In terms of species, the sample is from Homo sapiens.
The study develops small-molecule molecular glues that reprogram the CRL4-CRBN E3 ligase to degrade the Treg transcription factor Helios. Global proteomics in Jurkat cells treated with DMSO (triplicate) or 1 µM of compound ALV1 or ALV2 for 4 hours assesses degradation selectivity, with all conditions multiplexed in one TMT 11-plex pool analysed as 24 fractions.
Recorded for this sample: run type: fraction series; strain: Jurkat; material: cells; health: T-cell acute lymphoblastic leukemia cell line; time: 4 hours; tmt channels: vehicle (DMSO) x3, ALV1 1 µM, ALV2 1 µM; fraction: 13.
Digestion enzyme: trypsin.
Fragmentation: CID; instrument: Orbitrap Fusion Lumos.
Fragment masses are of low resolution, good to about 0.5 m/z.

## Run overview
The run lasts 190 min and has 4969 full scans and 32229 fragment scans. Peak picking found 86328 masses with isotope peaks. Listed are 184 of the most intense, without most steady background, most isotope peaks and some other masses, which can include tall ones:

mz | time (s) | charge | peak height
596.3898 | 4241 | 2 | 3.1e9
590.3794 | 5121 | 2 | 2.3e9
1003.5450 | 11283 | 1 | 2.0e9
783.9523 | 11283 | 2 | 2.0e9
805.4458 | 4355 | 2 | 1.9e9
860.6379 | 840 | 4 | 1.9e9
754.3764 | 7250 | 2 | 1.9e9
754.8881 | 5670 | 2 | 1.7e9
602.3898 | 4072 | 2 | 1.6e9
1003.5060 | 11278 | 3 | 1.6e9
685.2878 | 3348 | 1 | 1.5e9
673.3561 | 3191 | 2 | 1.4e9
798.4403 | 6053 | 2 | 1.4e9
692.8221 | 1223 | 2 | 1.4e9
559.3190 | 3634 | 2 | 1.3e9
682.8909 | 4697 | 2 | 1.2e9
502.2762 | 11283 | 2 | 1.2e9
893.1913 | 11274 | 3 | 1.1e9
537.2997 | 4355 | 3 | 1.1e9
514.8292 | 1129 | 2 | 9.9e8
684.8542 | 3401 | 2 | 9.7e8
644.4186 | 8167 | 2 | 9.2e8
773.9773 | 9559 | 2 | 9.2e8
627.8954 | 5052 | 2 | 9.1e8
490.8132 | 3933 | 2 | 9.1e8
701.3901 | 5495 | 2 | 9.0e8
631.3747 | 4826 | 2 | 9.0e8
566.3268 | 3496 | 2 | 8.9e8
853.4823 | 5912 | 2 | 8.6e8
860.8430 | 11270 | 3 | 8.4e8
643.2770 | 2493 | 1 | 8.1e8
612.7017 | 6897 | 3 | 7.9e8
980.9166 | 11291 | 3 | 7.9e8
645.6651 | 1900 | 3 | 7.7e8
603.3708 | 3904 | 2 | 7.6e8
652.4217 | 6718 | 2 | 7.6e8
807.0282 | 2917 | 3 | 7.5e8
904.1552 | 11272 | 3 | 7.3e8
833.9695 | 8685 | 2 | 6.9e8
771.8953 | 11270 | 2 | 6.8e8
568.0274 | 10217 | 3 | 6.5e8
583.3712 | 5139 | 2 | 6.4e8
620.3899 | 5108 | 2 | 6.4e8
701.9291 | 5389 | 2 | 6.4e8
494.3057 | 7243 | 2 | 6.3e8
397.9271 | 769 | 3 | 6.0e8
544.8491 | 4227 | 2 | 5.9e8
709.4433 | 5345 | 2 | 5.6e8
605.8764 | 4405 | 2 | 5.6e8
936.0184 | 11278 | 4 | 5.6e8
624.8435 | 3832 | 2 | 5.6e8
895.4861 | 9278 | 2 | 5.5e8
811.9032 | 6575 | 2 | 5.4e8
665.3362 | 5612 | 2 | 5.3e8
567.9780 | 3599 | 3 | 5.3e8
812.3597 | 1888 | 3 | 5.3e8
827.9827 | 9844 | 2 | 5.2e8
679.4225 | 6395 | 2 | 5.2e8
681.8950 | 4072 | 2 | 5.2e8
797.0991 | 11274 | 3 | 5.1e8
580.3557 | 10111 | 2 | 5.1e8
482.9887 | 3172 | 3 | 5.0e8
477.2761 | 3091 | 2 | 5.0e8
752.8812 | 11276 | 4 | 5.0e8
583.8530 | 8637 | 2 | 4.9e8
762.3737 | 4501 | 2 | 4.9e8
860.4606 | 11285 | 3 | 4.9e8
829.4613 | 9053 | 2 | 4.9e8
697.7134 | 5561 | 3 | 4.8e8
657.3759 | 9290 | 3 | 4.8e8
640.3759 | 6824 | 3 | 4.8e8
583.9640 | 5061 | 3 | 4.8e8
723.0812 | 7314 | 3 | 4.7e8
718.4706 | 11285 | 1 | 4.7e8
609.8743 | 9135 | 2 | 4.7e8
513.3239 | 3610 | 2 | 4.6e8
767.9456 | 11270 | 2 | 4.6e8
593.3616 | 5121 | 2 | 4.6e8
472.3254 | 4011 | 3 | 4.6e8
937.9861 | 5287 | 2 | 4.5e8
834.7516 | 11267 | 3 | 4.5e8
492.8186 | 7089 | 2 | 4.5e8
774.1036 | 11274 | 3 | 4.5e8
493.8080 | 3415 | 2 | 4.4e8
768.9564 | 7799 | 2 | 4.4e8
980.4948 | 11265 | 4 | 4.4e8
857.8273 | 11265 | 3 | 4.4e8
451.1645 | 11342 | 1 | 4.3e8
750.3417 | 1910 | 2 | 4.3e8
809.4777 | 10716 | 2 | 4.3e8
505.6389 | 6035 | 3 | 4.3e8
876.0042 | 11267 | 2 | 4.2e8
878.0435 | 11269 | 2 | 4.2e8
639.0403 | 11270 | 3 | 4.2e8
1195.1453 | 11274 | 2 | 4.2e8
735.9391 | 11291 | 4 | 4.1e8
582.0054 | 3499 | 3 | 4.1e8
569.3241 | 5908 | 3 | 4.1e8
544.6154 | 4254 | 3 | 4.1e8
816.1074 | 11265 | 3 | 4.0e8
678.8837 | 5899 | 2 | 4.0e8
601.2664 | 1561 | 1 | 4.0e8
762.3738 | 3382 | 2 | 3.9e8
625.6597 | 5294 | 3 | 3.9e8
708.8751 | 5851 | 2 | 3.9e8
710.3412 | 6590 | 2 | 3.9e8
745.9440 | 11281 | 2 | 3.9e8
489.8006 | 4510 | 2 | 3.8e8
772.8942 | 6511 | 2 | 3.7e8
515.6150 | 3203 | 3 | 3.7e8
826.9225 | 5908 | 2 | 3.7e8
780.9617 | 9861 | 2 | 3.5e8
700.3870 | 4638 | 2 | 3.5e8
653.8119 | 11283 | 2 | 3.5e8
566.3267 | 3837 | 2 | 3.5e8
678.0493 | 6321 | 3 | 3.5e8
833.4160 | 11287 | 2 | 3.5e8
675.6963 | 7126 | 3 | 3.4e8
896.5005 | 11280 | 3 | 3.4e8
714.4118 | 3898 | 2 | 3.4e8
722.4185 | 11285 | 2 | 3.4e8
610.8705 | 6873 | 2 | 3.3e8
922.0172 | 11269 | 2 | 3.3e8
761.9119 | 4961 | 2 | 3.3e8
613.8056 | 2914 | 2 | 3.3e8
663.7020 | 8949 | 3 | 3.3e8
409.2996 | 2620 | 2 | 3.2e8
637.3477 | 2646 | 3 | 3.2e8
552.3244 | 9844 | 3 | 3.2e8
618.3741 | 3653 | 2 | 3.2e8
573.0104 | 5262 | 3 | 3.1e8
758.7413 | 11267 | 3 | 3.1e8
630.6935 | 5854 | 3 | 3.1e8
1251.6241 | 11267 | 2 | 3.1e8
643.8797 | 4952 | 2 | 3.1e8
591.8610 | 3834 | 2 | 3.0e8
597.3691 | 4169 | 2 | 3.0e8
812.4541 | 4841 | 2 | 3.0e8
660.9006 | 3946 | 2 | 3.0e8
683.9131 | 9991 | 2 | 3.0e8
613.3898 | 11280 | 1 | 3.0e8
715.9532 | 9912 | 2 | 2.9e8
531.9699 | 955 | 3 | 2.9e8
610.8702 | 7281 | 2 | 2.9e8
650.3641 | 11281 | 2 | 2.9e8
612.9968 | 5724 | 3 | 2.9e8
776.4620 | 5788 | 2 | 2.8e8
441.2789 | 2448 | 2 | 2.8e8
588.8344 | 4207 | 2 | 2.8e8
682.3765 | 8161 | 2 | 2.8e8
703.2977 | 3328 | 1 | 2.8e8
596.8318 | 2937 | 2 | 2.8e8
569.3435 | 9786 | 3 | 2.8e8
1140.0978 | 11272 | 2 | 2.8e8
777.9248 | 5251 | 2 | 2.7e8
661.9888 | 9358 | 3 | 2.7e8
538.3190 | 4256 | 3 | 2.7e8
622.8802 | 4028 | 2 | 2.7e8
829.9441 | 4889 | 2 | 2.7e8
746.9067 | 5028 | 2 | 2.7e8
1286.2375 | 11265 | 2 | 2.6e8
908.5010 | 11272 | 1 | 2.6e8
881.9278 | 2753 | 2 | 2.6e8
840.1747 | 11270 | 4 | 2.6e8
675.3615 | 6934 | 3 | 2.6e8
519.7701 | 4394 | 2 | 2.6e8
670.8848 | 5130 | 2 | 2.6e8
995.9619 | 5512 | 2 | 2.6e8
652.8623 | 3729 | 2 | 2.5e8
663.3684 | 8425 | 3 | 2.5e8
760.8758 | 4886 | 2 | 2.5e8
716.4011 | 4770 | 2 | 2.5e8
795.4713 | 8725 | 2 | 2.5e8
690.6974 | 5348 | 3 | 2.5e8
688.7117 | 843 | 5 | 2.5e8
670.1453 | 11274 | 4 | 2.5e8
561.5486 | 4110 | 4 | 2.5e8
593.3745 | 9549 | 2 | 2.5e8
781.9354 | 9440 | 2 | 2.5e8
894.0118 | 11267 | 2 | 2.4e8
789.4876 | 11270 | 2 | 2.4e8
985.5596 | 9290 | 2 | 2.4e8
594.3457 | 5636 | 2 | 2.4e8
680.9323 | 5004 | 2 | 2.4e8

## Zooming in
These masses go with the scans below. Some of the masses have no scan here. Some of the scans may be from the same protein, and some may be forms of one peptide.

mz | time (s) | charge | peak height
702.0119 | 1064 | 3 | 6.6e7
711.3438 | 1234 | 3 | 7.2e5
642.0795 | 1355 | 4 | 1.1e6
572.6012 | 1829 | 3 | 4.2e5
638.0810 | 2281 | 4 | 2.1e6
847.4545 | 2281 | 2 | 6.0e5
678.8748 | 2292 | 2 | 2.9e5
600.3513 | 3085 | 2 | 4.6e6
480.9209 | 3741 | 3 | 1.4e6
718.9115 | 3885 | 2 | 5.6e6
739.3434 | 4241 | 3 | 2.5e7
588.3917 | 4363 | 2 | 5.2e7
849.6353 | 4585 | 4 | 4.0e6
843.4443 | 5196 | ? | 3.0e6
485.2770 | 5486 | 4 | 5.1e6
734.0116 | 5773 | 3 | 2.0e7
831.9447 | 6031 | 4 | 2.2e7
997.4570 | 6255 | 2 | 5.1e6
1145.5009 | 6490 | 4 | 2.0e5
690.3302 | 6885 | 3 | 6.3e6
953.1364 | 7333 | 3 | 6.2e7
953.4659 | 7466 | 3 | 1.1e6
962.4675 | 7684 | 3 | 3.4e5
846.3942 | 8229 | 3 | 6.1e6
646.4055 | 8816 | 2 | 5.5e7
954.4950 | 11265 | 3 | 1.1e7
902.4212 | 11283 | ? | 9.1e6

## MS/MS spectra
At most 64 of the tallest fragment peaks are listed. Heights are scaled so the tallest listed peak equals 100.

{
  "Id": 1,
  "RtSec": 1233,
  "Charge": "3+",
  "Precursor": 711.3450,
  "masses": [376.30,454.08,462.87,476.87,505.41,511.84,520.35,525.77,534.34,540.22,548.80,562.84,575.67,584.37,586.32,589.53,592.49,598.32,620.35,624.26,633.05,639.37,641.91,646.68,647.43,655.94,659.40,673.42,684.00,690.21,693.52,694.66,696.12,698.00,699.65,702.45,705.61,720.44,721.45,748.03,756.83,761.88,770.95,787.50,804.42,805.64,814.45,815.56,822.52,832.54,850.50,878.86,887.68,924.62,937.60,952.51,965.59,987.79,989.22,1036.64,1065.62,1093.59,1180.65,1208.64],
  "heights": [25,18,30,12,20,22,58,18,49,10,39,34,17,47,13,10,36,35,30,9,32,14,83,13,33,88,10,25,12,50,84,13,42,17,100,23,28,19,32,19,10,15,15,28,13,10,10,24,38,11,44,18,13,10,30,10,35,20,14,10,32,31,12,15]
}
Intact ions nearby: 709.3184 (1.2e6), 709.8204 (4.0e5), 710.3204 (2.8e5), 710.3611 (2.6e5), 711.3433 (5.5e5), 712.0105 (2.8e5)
Likeliest peptide: unknown

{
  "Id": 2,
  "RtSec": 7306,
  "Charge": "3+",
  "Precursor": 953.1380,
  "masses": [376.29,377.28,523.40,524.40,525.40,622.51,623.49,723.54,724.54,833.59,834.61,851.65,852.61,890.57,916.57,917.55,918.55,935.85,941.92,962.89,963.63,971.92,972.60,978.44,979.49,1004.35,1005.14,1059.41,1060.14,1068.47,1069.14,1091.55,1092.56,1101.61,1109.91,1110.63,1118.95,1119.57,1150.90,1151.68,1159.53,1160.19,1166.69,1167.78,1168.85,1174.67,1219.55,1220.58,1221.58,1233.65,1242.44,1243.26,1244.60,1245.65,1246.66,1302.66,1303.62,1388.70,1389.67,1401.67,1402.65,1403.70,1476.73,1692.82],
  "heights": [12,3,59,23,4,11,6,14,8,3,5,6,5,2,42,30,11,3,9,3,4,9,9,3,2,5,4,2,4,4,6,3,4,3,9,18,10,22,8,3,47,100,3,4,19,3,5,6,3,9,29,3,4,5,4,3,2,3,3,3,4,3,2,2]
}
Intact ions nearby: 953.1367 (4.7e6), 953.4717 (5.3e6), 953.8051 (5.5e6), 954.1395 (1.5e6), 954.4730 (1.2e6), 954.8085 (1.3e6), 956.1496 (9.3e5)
Likeliest peptide: [TMT6plex]-VEQNSEPC[Carbamidomethyl]AGSSSESDLQTVFK[TMT6plex]
Confidence in the match: good
Ion assignments: 376.29: y1, 377.28: y1+i, 523.40: y2, 524.40: y2+i, 622.51: y3, 723.54: y4, 724.54: y4+i, 833.59: y5-H2O, 851.65: y5, 916.57: b6, 917.55: b6+i, 971.92: y16²⁺, 1118.95: b19²⁺, 1166.69: y8, 1244.60: b9, 1388.70: b11, 1389.67: b11+i

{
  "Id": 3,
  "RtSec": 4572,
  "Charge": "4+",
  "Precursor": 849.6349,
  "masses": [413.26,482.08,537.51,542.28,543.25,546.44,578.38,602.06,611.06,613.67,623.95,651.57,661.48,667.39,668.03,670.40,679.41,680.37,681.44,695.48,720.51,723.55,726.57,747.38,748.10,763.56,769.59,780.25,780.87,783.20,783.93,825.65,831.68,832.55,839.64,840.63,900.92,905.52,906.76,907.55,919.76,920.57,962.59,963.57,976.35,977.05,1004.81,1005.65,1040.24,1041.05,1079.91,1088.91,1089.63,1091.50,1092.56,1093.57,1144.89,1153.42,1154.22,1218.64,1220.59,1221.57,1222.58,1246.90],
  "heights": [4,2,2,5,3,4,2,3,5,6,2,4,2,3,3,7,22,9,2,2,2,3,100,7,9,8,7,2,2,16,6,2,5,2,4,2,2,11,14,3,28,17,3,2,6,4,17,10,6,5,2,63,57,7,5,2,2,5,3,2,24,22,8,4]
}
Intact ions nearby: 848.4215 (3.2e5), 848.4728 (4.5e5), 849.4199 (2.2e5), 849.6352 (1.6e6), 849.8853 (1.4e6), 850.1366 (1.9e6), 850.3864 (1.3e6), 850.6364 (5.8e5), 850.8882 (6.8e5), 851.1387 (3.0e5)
Likeliest peptide: [TMT6plex]-STC[Carbamidomethyl]TPEGEEPAGIC[Carbamidomethyl]LAC[Carbamidomethyl]SYEC[Carbamidomethyl]HGSHK[TMT6plex]
Confidence in the match: firm
Ion assignments: 578.38: b3, 679.41: b4, 680.37: b4+i, 783.20: y11²⁺, 905.52: b6, 906.76: y22³⁺, 919.76: y13²⁺, 962.59: b7, 963.57: b7+i, 1004.81: y15²⁺, 1040.24: y16²⁺, 1088.91: y17²⁺, 1091.50: b8, 1092.56: b8+i, 1220.59: b9

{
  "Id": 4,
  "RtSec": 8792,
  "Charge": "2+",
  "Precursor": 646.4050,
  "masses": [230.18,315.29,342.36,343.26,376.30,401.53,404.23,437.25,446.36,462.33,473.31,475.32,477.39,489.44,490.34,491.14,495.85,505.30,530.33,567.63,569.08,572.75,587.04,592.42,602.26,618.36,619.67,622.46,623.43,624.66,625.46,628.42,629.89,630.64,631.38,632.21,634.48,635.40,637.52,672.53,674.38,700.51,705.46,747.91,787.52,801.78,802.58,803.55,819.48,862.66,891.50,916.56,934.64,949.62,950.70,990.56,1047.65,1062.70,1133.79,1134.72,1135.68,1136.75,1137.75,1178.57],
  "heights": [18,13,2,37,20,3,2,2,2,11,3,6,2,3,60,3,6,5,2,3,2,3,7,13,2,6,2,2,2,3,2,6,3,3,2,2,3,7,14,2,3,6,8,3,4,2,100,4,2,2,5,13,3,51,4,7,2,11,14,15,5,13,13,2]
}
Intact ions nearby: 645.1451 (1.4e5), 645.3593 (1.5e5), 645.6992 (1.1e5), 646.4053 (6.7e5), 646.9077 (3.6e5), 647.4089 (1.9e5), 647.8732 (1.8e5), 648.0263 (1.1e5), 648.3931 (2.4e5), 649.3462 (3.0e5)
Likeliest peptide: [TMT6plex]-LFPLSEK[TMT6plex]
Confidence in the match: firm
Ion assignments: 315.29: a1, 343.26: b1, 376.30: y1, 462.33: a2, 475.32: y6²⁺, 490.34: b2, 491.14: b2+i, 505.30: y2, 592.42: y3, 637.52: p-H2O²⁺, 700.51: b4, 705.46: y4, 787.52: b5, 802.58: y5, 803.55: y5+i, 916.56: b6, 949.62: y6, 950.70: y6+i

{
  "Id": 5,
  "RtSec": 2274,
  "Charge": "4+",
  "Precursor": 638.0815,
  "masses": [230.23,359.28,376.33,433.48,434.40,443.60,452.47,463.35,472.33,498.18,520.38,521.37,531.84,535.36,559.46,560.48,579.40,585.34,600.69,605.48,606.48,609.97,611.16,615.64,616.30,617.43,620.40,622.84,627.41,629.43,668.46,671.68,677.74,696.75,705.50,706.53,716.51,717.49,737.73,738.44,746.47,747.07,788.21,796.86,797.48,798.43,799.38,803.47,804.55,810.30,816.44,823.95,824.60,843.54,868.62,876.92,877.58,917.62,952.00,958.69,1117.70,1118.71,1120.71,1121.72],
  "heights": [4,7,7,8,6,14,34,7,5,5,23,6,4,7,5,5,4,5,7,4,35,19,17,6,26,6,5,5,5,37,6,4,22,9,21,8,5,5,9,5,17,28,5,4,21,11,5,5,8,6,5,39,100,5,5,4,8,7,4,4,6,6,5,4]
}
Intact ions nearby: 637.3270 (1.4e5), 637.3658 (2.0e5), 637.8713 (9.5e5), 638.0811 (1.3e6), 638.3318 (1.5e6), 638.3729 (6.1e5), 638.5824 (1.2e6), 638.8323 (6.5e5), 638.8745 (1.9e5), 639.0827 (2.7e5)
Likeliest peptide: [TMT6plex]-SMSVYC[Carbamidomethyl]TPTRPHPTGQGSK[TMT6plex]
Confidence in the match: firm
Ion assignments: 359.28: y1-NH3, 376.33: y1, 452.47: y7²⁺, 463.35: y2, 520.38: y3, 521.37: y3+i, 535.36: b3, 616.30: b4-H2O, 617.43: b4-H2O+i, 677.74: b16³⁺, 696.75: b17³⁺, 705.50: y5, 706.53: y5+i, 746.47: y12²⁺ or b11-H2O²⁺, 797.48: b5, 798.43: b5+i, 823.95: b12²⁺, 876.92: y14²⁺, 958.69: y15²⁺

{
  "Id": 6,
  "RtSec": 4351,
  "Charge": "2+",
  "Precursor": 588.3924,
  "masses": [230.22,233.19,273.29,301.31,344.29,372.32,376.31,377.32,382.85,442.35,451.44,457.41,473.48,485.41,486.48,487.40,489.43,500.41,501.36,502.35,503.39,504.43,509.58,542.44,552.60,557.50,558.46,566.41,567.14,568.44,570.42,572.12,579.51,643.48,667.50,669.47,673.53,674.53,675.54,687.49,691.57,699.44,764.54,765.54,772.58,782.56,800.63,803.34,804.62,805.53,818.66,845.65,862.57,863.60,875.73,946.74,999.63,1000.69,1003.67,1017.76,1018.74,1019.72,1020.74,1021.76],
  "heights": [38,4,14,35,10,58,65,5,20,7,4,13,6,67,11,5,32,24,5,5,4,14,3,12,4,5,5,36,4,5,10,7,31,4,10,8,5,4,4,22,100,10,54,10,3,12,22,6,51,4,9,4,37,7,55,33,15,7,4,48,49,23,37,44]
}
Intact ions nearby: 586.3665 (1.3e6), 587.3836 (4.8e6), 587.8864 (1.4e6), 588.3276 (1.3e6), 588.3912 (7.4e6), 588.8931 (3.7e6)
Likeliest peptide: [TMT6plex]-AAITTLK[TMT6plex]
Confidence in the match: good
Ion assignments: 273.29: a1, 301.31: b1, 344.29: a2, 372.32: b2, 376.31: y1, 377.32: y1+i, 457.41: a3, 485.41: b3, 486.48: b3+i, 489.43: y2, 558.46: a4, 568.44: b4-H2O, 579.51: p-H2O²⁺, 669.47: b5-H2O, 673.53: y4-H2O, 687.49: b5, 691.57: y4, 772.58: a6, 782.56: b6-H2O, 800.63: b6, 804.62: y5, 805.53: y5+i, 875.73: y6

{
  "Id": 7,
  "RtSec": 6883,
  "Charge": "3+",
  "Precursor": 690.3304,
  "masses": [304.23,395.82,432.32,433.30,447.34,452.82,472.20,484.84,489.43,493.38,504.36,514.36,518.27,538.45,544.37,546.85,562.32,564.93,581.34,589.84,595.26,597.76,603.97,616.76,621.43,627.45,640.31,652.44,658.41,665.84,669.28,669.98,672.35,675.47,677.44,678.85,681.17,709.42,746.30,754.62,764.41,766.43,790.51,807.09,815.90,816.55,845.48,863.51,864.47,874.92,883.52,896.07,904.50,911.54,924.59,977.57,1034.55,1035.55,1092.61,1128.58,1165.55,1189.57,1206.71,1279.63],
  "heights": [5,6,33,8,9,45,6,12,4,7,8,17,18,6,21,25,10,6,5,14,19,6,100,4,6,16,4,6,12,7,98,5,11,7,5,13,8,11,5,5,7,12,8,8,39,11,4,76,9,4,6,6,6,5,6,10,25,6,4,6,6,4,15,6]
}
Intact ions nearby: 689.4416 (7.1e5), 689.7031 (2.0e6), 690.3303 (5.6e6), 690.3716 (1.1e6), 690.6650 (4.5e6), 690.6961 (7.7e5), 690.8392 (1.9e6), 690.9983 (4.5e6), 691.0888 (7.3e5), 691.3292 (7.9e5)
Likeliest peptide: [TMT6plex]-FHIYNMGNPGFEEER
Confidence in the match: firm
Ion assignments: 304.23: y2, 395.82: b4²⁺, 432.32: y7²⁺, 452.82: b5²⁺, 489.43: y8²⁺, 514.36: b2, 544.37: y4-H2O, 546.85: b7²⁺, 562.32: y4, 603.97: b8²⁺, 627.45: b3, 640.31: y11²⁺, 652.44: b9²⁺, 681.17: b10²⁺, 709.42: y5, 754.62: b11²⁺, 766.43: y6, 790.51: b4, 845.48: y7-H2O, 863.51: y7, 864.47: y7+i, 883.52: b13²⁺, 904.50: b5, 977.57: y8, 1034.55: y9, 1092.61: b7, 1165.55: y10, 1206.71: b8, 1279.63: y11

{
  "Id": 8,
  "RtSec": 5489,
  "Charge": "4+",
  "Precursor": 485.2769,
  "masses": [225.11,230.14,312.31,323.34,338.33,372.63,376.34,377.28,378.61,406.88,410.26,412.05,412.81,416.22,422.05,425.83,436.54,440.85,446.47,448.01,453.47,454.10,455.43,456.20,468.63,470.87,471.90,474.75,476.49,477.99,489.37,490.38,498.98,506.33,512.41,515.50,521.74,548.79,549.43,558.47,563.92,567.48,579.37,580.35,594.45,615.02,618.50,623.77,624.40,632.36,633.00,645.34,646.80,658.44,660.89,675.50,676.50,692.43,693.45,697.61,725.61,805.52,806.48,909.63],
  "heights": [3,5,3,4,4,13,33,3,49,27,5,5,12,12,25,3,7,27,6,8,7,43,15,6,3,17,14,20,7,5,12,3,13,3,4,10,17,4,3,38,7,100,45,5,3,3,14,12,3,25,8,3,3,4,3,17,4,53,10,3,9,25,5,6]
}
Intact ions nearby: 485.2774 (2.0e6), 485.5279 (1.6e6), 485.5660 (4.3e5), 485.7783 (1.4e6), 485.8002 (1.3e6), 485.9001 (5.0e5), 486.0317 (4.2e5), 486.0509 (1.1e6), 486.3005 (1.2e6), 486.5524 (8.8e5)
Likeliest peptide: [TMT6plex]-SFDLIHSPHGELK[TMT6plex]
Confidence in the match: firm
Ion assignments: 376.34: y1, 377.28: y1+i, 378.61: y8³⁺, 406.88: y5²⁺, 422.05: b9³⁺, 454.10: y10³⁺, 455.43: y6²⁺, 489.37: y2, 490.38: y2+i, 498.98: y7²⁺, 515.50: b7²⁺, 521.74: b12³⁺, 558.47: y8-H2O²⁺, 563.92: b8²⁺, 567.48: y8²⁺, 579.37: b3, 580.35: b3+i, 618.50: y3, 623.77: y9²⁺ or b9-H2O²⁺, 632.36: b9²⁺, 658.44: y4-NH3, 660.89: b10²⁺, 675.50: y4, 676.50: y4+i, 692.43: b4, 693.45: b4+i, 725.61: b11²⁺, 805.52: b5, 806.48: b5+i, 909.63: y6

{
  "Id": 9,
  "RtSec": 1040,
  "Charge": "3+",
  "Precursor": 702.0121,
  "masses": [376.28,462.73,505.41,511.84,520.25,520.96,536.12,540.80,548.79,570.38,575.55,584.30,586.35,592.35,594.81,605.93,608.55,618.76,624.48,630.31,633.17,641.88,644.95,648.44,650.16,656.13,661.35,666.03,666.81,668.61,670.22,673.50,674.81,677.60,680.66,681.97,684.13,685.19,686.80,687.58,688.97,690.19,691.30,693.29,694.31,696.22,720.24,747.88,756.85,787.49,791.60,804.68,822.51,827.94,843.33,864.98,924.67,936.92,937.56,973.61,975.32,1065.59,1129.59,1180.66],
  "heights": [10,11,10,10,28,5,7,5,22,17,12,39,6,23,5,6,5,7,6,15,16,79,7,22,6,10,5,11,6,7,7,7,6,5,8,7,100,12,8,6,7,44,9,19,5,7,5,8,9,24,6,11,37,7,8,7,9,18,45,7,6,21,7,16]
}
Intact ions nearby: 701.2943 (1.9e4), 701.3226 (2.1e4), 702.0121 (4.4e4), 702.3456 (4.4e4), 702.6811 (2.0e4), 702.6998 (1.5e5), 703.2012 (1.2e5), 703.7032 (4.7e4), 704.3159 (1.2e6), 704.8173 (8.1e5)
Likeliest peptide: [TMT6plex]-ELNSNHDGADETSEK[TMT6plex]
Confidence in the match: firm
Ion assignments: 376.28: y1, 462.73: b6²⁺, 505.41: y2, 520.25: b7²⁺, 548.79: b8²⁺, 575.55: b9-H2O²⁺, 584.30: b9²⁺, 586.35: b3, 592.35: y3, 641.88: b10²⁺, 673.50: b4, 747.88: b12-H2O²⁺, 756.85: b12²⁺, 787.49: b5, 822.51: y5, 924.67: b6, 937.56: y6, 1065.59: y8, 1180.66: y9

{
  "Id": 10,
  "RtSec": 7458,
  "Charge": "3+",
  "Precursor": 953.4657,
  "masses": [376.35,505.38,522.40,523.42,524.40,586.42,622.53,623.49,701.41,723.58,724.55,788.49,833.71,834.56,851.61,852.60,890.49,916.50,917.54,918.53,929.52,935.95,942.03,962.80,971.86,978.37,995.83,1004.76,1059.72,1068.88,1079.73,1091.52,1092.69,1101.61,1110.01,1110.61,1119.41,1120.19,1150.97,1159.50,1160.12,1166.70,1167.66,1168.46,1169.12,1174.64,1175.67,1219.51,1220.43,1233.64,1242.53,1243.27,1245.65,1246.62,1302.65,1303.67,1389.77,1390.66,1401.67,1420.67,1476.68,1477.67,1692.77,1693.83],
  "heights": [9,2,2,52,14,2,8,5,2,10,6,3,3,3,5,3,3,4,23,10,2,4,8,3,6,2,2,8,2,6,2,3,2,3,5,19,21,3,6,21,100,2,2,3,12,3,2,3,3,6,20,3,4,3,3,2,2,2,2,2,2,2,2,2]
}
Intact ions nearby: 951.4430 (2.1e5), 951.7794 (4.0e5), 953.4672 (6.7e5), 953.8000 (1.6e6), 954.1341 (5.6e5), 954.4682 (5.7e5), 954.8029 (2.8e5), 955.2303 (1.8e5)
Compared with scan 2, this peptide measures about 0.98 Da heavier. The peaks in common include that scan's b19²⁺, y1, y2, y3, y4, y5 and y8.
Likeliest peptide: [TMT6plex]-VEQN[Deamidated]SEPC[Carbamidomethyl]AGSSSESDLQTVFK[TMT6plex]
Confidence in the match: good
Also possible: [TMT6plex]-VEQ[Deamidated]NSEPC[Carbamidomethyl]AGSSSESDLQTVFK[TMT6plex] - speculative
The fragments leave the site open.
Ion assignments (top candidate): 376.35: y1, 523.42: y2, 524.40: y2+i, 586.42: b3, 622.53: y3, 701.41: b4, 723.58: y4, 724.55: y4+i, 788.49: b5, 851.61: y5, 852.60: y5+i, 890.49: b15²⁺, 917.54: b6, 918.53: b6+i, 1004.76: b17²⁺, 1079.73: y7, 1119.41: b19²⁺, 1159.50: b20-H2O²⁺, 1166.70: y8, 1167.66: y8+i, 1174.64: b8, 1175.67: b8+i, 1242.53: b21²⁺, 1245.65: b9, 1246.62: b9+i, 1302.65: b10, 1303.67: b10+i, 1389.77: b11, 1390.66: b11+i, 1476.68: b12, 1477.67: b12+i, 1692.77: b14, 1693.83: b14+i

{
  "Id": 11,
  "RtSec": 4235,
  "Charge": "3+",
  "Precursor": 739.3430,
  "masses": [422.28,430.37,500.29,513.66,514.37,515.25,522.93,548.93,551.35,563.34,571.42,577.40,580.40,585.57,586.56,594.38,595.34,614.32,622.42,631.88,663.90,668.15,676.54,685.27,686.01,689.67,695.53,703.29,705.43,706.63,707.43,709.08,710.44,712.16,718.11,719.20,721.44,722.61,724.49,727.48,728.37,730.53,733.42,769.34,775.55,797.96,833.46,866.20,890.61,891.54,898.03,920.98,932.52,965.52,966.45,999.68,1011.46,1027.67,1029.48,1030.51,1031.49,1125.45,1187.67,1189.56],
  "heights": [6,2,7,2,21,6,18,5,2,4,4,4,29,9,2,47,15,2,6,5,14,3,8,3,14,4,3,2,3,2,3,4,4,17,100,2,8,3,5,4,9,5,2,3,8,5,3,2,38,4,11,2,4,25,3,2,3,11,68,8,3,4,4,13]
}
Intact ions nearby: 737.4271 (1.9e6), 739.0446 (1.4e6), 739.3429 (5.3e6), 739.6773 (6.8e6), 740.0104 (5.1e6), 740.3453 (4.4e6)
Likeliest peptide: [TMT6plex]-TVFVVDHC[Carbamidomethyl]PYM[Oxidation]AESC[Carbamidomethyl]R
Confidence in the match: firm
Ion assignments: 422.28: y3, 430.37: b2, 514.37: b7²⁺ or y12³⁺, 551.35: y4, 577.40: b3, 585.57: b8-H2O²⁺, 594.38: b8²⁺, 622.42: y5, 663.90: y10²⁺, 676.54: b4, 721.44: y11²⁺, 724.49: b10²⁺, 769.34: y6, 775.55: b5, 797.96: b11²⁺, 833.46: b12²⁺, 890.61: b6, 891.54: b6+i, 898.03: b13²⁺, 1011.46: y8-H2O, 1027.67: b7, 1029.48: y8, 1030.51: y8+i, 1187.67: b8, 1189.56: y9

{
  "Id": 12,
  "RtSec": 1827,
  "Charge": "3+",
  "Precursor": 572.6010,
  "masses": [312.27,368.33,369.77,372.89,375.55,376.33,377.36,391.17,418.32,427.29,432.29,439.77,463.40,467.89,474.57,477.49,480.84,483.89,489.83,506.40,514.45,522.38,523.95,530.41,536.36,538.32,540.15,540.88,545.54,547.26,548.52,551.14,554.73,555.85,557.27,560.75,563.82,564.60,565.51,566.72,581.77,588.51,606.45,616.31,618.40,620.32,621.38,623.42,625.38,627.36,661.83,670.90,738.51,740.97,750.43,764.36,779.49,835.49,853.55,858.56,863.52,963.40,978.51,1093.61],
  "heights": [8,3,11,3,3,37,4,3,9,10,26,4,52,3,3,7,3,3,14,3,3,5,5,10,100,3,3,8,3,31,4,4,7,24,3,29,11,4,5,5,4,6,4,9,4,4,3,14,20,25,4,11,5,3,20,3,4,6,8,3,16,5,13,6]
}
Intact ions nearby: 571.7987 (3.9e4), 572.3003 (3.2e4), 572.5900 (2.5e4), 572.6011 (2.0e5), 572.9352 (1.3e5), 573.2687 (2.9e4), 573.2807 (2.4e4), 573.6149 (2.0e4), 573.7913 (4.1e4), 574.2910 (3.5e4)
Likeliest peptide: [TMT6plex]-EDM[Oxidation]ELDDC[Carbamidomethyl]SK[TMT6plex]
Confidence in the match: firm
Ion assignments: 312.27: y3²⁺, 369.77: y4²⁺, 376.33: y1, 377.36: y1+i, 418.32: y5-H2O²⁺, 427.29: y5²⁺, 432.29: b5²⁺, 463.40: y2, 483.89: y6²⁺, 489.83: b6²⁺, 547.26: b7²⁺, 548.52: y7²⁺, 623.42: y3, 627.36: b8²⁺, 738.51: y4, 750.43: b4, 853.55: y5, 863.52: b5, 978.51: b6, 1093.61: b7

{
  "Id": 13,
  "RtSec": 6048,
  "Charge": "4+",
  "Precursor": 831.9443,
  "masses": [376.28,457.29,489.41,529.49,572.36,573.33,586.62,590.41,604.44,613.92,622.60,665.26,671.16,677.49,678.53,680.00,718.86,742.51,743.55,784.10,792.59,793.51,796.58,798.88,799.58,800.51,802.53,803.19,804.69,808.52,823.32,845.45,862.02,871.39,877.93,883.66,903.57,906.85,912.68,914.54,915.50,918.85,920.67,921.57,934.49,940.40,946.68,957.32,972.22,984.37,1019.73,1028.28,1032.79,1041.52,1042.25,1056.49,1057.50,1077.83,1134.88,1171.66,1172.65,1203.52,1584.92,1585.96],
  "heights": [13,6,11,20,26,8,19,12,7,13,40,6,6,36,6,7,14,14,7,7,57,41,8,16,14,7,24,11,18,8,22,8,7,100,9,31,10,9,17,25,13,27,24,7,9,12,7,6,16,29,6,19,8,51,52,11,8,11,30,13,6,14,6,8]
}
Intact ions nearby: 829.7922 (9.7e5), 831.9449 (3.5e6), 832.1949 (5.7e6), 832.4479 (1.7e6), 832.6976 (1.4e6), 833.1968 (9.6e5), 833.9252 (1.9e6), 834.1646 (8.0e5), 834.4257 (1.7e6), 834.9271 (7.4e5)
Likeliest peptide: [TMT6plex]-NIDGIGDQEVIK[TMT6plex]PEN[Deamidated]GEHQDSTLK[TMT6plex]
Confidence in the match: firm
Ion assignments: 376.28: y1, 457.29: b2, 489.41: y2, 529.49: y7²⁺, 572.36: b3, 573.33: b3+i, 590.41: y3, 622.60: y9²⁺, 677.49: y4, 678.53: y4+i, 718.86: y15³⁺, 742.51: b5, 743.55: b5+i, 784.10: y12-H2O²⁺, 792.59: y5, 799.58: b6, 800.51: b6+i, 802.53: b18³⁺, 804.69: y17³⁺, 871.39: b12²⁺, 883.66: b20³⁺, 903.57: y6-NH3, 912.68: b21³⁺ or y21-H2O³⁺, 914.54: b7, 915.50: b7+i, 918.85: y21³⁺, 920.67: y6, 921.57: y6+i, 984.37: b14²⁺, 1028.28: y14²⁺, 1032.79: b15-H2O²⁺, 1041.52: b15²⁺, 1077.83: y15²⁺, 1134.88: b17²⁺, 1171.66: b9, 1172.65: b9+i, 1203.52: b18²⁺, 1584.92: y12

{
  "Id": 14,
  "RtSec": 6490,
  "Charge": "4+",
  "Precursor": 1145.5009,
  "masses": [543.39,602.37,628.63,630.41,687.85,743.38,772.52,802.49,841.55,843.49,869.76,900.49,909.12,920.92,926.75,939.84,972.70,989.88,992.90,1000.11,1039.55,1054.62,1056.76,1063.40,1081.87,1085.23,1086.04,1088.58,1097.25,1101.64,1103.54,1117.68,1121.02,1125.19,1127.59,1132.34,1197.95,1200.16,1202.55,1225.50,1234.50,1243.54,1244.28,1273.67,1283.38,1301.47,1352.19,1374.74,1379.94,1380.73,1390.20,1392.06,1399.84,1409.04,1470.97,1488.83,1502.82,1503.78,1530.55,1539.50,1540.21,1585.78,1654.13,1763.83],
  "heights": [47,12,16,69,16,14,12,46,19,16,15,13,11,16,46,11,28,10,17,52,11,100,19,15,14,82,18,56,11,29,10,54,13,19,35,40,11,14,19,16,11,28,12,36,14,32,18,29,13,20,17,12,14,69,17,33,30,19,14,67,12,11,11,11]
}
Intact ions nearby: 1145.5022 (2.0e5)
Likeliest peptide: [TMT6plex]-QGIEDAEETATQTC[Carbamidomethyl]GGTDSTEGLFNM[Oxidation]DEDEETEHETK[TMT6plex]
Confidence in the match: firm
Ion assignments: 743.38: y4, 772.52: b5, 802.49: b13²⁺, 843.49: b6, 926.75: y13²⁺, 972.70: b7, 992.90: y24³⁺, 1000.11: y14²⁺, 1056.76: y15²⁺, 1085.23: y16²⁺, 1101.64: b8, 1200.16: y18²⁺, 1202.55: b9, 1234.50: b22²⁺ or y19-H2O²⁺, 1243.54: y19²⁺, 1273.67: b10, 1301.47: y20²⁺, 1374.74: b11, 1399.84: y23-H2O²⁺, 1409.04: y23²⁺, 1488.83: y24²⁺, 1502.82: b12, 1503.78: b12+i, 1539.50: y25²⁺, 1585.78: b13-H2O, 1654.13: y27²⁺, 1763.83: b14

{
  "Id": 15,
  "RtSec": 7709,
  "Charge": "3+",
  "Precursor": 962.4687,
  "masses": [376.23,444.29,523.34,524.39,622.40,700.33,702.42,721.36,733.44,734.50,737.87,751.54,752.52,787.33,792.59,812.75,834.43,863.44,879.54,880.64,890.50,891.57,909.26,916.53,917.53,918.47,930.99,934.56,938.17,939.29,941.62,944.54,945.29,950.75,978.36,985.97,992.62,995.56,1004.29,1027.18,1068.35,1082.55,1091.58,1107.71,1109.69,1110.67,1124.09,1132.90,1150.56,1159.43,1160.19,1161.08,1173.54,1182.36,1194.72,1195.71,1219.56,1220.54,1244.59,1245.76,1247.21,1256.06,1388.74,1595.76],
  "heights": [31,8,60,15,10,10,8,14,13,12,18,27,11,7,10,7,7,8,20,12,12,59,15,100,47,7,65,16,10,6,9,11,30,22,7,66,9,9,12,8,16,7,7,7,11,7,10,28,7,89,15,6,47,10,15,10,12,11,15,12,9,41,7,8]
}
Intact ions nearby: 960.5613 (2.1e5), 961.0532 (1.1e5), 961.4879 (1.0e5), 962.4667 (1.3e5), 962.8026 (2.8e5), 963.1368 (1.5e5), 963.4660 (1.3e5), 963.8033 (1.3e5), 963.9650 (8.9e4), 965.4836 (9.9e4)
Against scan 2, this peptide measures about 27.99 Da heavier. The peaks in common include that scan's b6, b9, b11, y1, y2 and y3. Moved by the same mass, divided by the ion's charge: scan 2's b19²⁺ to 1132.90, y4 to 751.54, y5 to 879.54, y8 to 1194.72.
Likeliest peptide: [TMT6plex]-VEQNSEPC[Carbamidomethyl]AGSSSESDLQT[Formyl]VFK[TMT6plex]
Confidence in the match: good
Ion assignments: 376.23: y1, 523.34: y2, 524.39: y2+i, 622.40: y3, 700.33: b4, 733.44: y4-H2O, 751.54: y4, 752.52: y4+i, 787.33: b5, 879.54: y5, 880.64: y5+i, 916.53: b6, 917.53: b6+i, 992.62: y6, 995.56: b7-H2O, 1004.29: b17²⁺, 1068.35: b18²⁺, 1107.71: y7, 1132.90: b19²⁺, 1150.56: y19²⁺, 1173.54: b8, 1182.36: b20²⁺, 1194.72: y8, 1195.71: y8+i, 1244.59: b9, 1245.76: b9+i, 1256.06: b21²⁺, 1388.74: b11

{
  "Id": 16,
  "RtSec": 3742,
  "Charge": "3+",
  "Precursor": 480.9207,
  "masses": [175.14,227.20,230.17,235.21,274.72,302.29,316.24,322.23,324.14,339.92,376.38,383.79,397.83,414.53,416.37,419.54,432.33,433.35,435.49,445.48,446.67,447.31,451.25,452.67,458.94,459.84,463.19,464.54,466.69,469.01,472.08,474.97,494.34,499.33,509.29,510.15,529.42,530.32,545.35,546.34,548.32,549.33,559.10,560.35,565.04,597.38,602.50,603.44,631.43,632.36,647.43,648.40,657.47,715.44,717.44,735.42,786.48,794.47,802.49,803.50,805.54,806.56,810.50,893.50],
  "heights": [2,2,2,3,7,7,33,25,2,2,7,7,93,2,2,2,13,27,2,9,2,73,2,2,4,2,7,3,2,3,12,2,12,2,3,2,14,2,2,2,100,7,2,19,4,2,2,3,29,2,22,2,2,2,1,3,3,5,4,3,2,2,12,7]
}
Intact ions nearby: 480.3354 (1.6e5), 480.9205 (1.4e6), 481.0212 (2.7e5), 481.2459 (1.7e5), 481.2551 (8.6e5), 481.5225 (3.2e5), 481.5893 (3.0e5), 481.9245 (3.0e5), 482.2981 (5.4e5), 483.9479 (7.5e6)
Likeliest peptide: [TMT6plex]-TYHYVPEFR
Confidence in the match: firm
Ion assignments: 175.14: y1, 274.72: y4²⁺, 316.24: b3²⁺, 322.23: y2, 397.83: b4²⁺, 433.35: y3-H2O, 447.31: b5²⁺, 451.25: y3, 494.34: b2, 548.32: y4, 549.33: y4+i, 560.35: b7²⁺, 603.44: a3, 631.43: b3, 632.36: b3+i, 647.43: y5, 648.40: y5+i, 794.47: b4, 810.50: y6, 893.50: b5

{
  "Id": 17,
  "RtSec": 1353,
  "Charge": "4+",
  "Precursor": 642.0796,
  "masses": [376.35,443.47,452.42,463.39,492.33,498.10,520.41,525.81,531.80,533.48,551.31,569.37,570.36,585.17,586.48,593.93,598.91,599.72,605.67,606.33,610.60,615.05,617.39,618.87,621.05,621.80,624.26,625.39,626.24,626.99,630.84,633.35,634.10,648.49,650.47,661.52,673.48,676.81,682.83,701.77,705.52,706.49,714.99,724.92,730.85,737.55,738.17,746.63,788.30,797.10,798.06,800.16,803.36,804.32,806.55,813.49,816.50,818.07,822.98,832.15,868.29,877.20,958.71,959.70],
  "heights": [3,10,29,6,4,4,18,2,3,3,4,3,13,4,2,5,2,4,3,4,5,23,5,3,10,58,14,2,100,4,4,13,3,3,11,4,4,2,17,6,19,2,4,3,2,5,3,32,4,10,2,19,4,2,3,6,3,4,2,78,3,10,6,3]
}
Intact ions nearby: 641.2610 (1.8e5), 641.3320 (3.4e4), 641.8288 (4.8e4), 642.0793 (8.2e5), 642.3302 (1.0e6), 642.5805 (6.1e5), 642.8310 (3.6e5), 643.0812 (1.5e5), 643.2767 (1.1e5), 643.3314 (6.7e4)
Compared with scan 5, this peptide measures about 15.99 Da heavier. The peaks in common include that scan's y1, y2, y3, y5, y7²⁺ and y14²⁺. Moved by the same mass, divided by the ion's charge: that scan's b3 to 551.31, b5 to 813.49, b12²⁺ to 832.15, b16³⁺ to 682.83.
Likeliest peptide: [TMT6plex]-SM[Oxidation]SVYC[Carbamidomethyl]TPTRPHPTGQGSK[TMT6plex]
Confidence in the match: firm
Ion assignments: 376.35: y1, 452.42: y7²⁺, 463.39: y2, 520.41: y3, 551.31: b3, 569.37: y9²⁺, 621.05: b14³⁺, 648.49: y4, 650.47: b4, 682.83: b16³⁺, 705.52: y5, 706.49: y5+i, 746.63: y12²⁺, 797.10: y13²⁺, 806.55: y6, 813.49: b5, 832.15: b12²⁺, 877.20: y14²⁺

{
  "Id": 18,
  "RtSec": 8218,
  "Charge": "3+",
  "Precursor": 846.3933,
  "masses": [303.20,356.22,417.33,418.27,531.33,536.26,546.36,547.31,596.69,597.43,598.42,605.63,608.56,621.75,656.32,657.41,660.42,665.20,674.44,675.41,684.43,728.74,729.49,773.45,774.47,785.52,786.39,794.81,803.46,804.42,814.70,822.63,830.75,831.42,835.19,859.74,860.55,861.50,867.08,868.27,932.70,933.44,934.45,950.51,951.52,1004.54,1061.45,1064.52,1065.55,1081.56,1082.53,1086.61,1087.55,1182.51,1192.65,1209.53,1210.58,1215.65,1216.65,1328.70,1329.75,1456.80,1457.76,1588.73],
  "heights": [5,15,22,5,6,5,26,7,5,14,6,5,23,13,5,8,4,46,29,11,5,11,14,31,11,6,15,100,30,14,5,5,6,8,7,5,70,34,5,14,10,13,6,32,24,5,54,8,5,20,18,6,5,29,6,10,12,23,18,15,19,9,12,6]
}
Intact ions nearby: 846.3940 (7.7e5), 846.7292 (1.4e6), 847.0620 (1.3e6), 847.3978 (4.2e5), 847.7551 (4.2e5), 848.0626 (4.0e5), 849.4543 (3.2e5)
Likeliest peptide: [TMT6plex]-GEDELSPEEIQMFEQENQR
Confidence in the match: firm
Ion assignments: 303.20: y2, 417.33: y3, 418.27: y3+i, 531.33: b3, 546.36: y4, 547.31: y4+i, 605.63: y9²⁺, 608.56: b9²⁺, 657.41: y5-NH3, 660.42: b4, 665.20: b10²⁺, 674.44: y5, 675.41: y5+i, 728.74: b11²⁺, 773.45: b5, 774.47: b5+i, 786.39: y6-NH3, 794.81: b12²⁺, 803.46: y6, 804.42: y6+i, 860.55: b6, 861.50: b6+i, 868.27: b13²⁺, 932.70: b14²⁺, 933.44: y7-NH3, 934.45: y7-NH3+i, 950.51: y7, 951.52: y7+i, 1061.45: y17²⁺ or b16²⁺, 1064.52: y8-NH3, 1065.55: y8-NH3+i, 1081.56: y8, 1086.61: b8, 1087.55: b8+i, 1182.51: b18²⁺, 1192.65: y9-NH3, 1209.53: y9, 1215.65: b9, 1216.65: b9+i, 1328.70: b10, 1456.80: b11

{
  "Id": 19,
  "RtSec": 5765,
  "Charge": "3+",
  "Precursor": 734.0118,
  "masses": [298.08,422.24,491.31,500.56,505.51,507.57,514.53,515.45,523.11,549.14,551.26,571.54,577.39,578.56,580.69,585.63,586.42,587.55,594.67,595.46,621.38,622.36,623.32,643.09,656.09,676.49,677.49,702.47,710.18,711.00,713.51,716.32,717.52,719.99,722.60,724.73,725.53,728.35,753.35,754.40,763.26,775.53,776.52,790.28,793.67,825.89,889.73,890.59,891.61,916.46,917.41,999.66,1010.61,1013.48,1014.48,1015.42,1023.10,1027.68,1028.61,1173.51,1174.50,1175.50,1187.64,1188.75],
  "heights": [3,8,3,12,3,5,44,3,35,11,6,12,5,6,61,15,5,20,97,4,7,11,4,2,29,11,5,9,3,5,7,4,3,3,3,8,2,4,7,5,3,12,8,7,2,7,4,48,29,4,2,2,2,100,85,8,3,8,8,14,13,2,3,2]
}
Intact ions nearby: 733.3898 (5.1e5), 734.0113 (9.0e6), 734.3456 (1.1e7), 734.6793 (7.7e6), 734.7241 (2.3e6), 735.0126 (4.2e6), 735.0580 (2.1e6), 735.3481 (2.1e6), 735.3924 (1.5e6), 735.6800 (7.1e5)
Against scan 11, this peptide measures about 15.99 Da lighter. Recurring here: that scan's b5, b6, b7, b8, b8²⁺, y3, y4 and y5. Moved by the same mass, divided by the ion's charge: scan 11's y6 to 753.35, y9 to 1173.51, y10²⁺ to 656.09, y11²⁺ to 713.51.
Likeliest peptide: [TMT6plex]-TVFVVDHC[Carbamidomethyl]PYMAESC[Carbamidomethyl]R
Confidence in the match: firm
Ion assignments: 422.24: y3, 514.53: b7²⁺, 551.26: y4, 577.39: b3, 587.55: y9²⁺, 594.67: b8²⁺, 622.36: y5, 623.32: y5+i, 643.09: b9²⁺, 656.09: y10²⁺, 676.49: b4, 677.49: b4+i, 713.51: y11²⁺, 753.35: y6, 775.53: b5, 890.59: b6, 891.61: b6+i, 916.46: y7, 917.41: y7+i, 999.66: a7, 1013.48: y8 or b15²⁺, 1027.68: b7, 1173.51: y9, 1174.50: y9+i, 1187.64: b8, 1188.75: b8+i

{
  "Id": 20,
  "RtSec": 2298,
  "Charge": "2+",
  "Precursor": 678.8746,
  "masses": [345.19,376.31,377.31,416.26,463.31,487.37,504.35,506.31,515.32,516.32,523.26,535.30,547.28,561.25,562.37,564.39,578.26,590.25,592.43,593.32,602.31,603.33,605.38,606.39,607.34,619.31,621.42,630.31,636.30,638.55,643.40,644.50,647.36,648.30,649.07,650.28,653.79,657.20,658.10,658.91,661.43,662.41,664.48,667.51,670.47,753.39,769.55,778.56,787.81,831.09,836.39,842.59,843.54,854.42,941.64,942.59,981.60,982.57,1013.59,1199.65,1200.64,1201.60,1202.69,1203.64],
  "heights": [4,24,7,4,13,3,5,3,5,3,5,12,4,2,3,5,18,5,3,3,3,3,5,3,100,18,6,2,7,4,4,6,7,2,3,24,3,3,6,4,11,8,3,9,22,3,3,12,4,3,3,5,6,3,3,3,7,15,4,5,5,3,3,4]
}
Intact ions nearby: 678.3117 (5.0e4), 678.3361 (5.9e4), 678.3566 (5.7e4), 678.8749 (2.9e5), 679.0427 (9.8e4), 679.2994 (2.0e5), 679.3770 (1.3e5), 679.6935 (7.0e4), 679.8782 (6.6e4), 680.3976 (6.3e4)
Likeliest peptide: [TMT6plex]-DAVSYTDK[TMT6plex]
Confidence in the match: good
Ion assignments: 345.19: b1, 376.31: y1, 377.31: y1+i, 416.26: b2, 487.37: a3, 515.32: b3, 592.43: y3, 602.31: b4, 842.59: y5, 941.64: y6, 981.60: b7

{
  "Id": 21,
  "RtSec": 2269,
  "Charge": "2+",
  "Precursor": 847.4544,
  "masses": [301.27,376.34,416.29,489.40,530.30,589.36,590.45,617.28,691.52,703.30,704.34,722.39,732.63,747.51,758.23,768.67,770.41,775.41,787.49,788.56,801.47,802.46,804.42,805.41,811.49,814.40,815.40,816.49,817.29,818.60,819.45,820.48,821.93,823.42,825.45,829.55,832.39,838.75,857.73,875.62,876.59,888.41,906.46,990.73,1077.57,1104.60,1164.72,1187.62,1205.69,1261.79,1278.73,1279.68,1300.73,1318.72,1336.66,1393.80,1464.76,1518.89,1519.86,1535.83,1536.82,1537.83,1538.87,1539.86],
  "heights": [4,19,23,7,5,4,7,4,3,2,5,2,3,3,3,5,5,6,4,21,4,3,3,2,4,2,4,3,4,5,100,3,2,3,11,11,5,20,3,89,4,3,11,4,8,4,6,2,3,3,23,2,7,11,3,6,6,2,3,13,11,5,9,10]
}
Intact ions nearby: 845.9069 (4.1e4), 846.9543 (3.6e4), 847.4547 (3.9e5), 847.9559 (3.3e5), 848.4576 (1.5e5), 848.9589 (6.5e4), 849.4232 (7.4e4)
Likeliest peptide: [TMT6plex]-ADNSSDSPTTLK[TMT6plex]
Confidence in the match: firm
Ion assignments: 301.27: b1, 376.34: y1, 416.29: b2, 489.40: y2, 530.30: b3, 589.36: a4, 590.45: y3, 617.28: b4, 691.52: y4, 704.34: b5, 788.56: y5, 801.47: b6-H2O, 819.45: b6, 820.48: b6+i, 838.75: p-H2O²⁺, 875.62: y6, 876.59: y6+i, 888.41: b7-H2O, 906.46: b7, 990.73: y7, 1077.57: y8, 1104.60: b9, 1164.72: y9, 1187.62: b10-H2O, 1205.69: b10, 1261.79: y10-NH3, 1278.73: y10, 1279.68: y10+i, 1300.73: b11-H2O, 1318.72: b11, 1393.80: y11

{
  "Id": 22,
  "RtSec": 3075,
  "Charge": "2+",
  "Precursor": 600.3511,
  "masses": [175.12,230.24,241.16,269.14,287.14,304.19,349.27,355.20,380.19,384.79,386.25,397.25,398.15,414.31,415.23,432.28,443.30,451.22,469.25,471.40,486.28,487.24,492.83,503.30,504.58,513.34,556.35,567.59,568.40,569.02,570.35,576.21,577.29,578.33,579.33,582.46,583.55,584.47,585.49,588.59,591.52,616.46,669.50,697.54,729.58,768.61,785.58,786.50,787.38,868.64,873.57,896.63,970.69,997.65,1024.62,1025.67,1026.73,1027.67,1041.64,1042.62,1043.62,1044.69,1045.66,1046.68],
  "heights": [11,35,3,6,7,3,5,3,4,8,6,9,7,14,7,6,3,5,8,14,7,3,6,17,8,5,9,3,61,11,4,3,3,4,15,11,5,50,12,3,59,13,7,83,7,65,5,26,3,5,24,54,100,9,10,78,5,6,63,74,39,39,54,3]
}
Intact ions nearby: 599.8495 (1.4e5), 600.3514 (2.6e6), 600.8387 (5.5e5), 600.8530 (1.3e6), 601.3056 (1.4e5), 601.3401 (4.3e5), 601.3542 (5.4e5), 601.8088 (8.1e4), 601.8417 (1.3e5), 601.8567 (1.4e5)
Likeliest peptide: [TMT6plex]-PSGLLAQER
Confidence in the match: firm
Ion assignments: 175.12: y1, 287.14: y2-NH3, 304.19: y2, 386.25: a2, 414.31: b2, 432.28: y3, 443.30: a3, 471.40: b3, 486.28: y4-NH3, 503.30: y4, 556.35: a4, 584.47: b4, 585.49: b4+i, 591.52: p-H2O²⁺, 616.46: y5, 669.50: a5, 697.54: b5, 729.58: y6, 768.61: b6, 786.50: y7, 787.38: y7+i, 868.64: a7, 873.57: y8, 896.63: b7, 997.65: a8, 1025.67: b8, 1026.73: b8+i

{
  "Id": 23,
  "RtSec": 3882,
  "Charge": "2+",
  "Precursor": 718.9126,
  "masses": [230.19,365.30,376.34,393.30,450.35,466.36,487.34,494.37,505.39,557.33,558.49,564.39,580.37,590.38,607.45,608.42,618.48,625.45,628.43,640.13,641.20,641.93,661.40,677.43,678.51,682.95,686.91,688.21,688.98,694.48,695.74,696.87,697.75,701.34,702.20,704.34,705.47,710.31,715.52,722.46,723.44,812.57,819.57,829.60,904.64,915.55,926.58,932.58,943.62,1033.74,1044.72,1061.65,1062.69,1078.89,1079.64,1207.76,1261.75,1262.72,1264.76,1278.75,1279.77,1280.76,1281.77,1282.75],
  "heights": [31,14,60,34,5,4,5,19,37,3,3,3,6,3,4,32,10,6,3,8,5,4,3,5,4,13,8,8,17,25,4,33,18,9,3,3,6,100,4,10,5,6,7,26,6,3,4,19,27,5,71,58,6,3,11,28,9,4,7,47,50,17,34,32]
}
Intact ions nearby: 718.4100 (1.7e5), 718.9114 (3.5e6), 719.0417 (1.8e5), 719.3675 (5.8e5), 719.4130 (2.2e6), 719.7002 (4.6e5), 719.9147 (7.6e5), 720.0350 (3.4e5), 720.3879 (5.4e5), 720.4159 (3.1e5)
Likeliest peptide: [TMT6plex]-YTNNPLEK[TMT6plex]
Confidence in the match: firm
Ion assignments: 365.30: a1, 376.34: y1, 393.30: b1, 466.36: a2, 487.34: y2-H2O, 494.37: b2, 505.39: y2, 580.37: a3, 590.38: b3-H2O, 608.42: b3, 618.48: y3, 694.48: a4, 704.34: b4-H2O, 705.47: b4-NH3, 710.31: p-H2O²⁺, 715.52: y4, 722.46: b4, 723.44: b4+i, 812.57: y5-NH3, 819.57: b5, 829.60: y5, 904.64: a6, 915.55: b6-NH3, 926.58: y6-NH3, 932.58: b6, 943.62: y6, 1044.72: y7, 1061.65: b7, 1062.69: b7+i

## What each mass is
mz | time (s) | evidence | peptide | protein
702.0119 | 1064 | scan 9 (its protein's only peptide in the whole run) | [TMT6plex]-ELNSNHDGADETSEK[TMT6plex] | SET (rests on one peptide)
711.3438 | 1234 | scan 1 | unknown | -
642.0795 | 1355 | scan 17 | [TMT6plex]-SM[Oxidation]SVYC[Carbamidomethyl]TPTRPHPTGQGSK[TMT6plex] | ATP2A3
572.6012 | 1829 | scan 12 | [TMT6plex]-EDM[Oxidation]ELDDC[Carbamidomethyl]SK[TMT6plex] | ATP2A3
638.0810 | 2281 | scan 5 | [TMT6plex]-SMSVYC[Carbamidomethyl]TPTRPHPTGQGSK[TMT6plex] | ATP2A3
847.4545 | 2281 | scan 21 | [TMT6plex]-ADNSSDSPTTLK[TMT6plex] | TASOR2
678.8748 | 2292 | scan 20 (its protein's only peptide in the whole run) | [TMT6plex]-DAVSYTDK[TMT6plex] | VPS13D (rests on one peptide)
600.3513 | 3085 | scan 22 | [TMT6plex]-PSGLLAQER | THRAP3
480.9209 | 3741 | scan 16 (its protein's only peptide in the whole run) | [TMT6plex]-TYHYVPEFR | YIPF1 (rests on one peptide)
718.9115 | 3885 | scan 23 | [TMT6plex]-YTNNPLEK[TMT6plex] | TASOR2
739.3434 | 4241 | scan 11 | [TMT6plex]-TVFVVDHC[Carbamidomethyl]PYM[Oxidation]AESC[Carbamidomethyl]R | INTS13
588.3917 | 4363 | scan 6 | [TMT6plex]-AAITTLK[TMT6plex] | WDR3
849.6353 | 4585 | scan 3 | [TMT6plex]-STC[Carbamidomethyl]TPEGEEPAGIC[Carbamidomethyl]LAC[Carbamidomethyl]SYEC[Carbamidomethyl]HGSHK[TMT6plex] | UBR7
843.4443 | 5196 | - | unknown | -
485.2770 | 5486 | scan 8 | [TMT6plex]-SFDLIHSPHGELK[TMT6plex] | WDR3
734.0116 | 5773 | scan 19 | [TMT6plex]-TVFVVDHC[Carbamidomethyl]PYMAESC[Carbamidomethyl]R | INTS13
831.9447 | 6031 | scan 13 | [TMT6plex]-NIDGIGDQEVIK[TMT6plex]PEN[Deamidated]GEHQDSTLK[TMT6plex] | UBR7
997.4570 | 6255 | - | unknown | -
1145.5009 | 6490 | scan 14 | [TMT6plex]-QGIEDAEETATQTC[Carbamidomethyl]GGTDSTEGLFNM[Oxidation]DEDEETEHETK[TMT6plex] | RRN3
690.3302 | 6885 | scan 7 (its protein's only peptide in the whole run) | [TMT6plex]-FHIYNMGNPGFEEER | GRK5 (rests on one peptide)
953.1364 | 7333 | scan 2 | [TMT6plex]-VEQNSEPC[Carbamidomethyl]AGSSSESDLQTVFK[TMT6plex] | UBR7
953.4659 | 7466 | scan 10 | [TMT6plex]-VEQN[Deamidated]SEPC[Carbamidomethyl]AGSSSESDLQTVFK[TMT6plex] (site uncertain) | UBR7
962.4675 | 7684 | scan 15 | [TMT6plex]-VEQNSEPC[Carbamidomethyl]AGSSSESDLQT[Formyl]VFK[TMT6plex] | UBR7
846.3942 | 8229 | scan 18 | [TMT6plex]-GEDELSPEEIQMFEQENQR | STX18
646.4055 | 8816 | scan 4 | [TMT6plex]-LFPLSEK[TMT6plex] | THOC1
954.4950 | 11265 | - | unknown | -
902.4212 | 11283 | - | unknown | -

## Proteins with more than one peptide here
- Scans 2, 3, 10, 13 and 15: 3 peptides of Putative E3 ubiquitin-protein ligase UBR7 (UBR7, Q8N806). These scans cover residues 62-87, 214-237 and 253-274 of its 425 residues.
- Scans 5, 12 and 17: 2 peptides of Sarcoplasmic/endoplasmic reticulum calcium ATPase 3 (ATP2A3, Q93084). These scans cover residues 493-511 and 574-583 of its 999 residues.
- Scans 6 and 8: 2 peptides of WD repeat-containing protein 3 (WDR3, Q9UNX4). These scans cover residues 108-114 and 367-379 of its 943 residues.
- Scans 21 and 23: 2 peptides of Protein TASOR 2 (TASOR2, Q5VWN6). These scans cover residues 378-389 and 761-768 of its 2430 residues.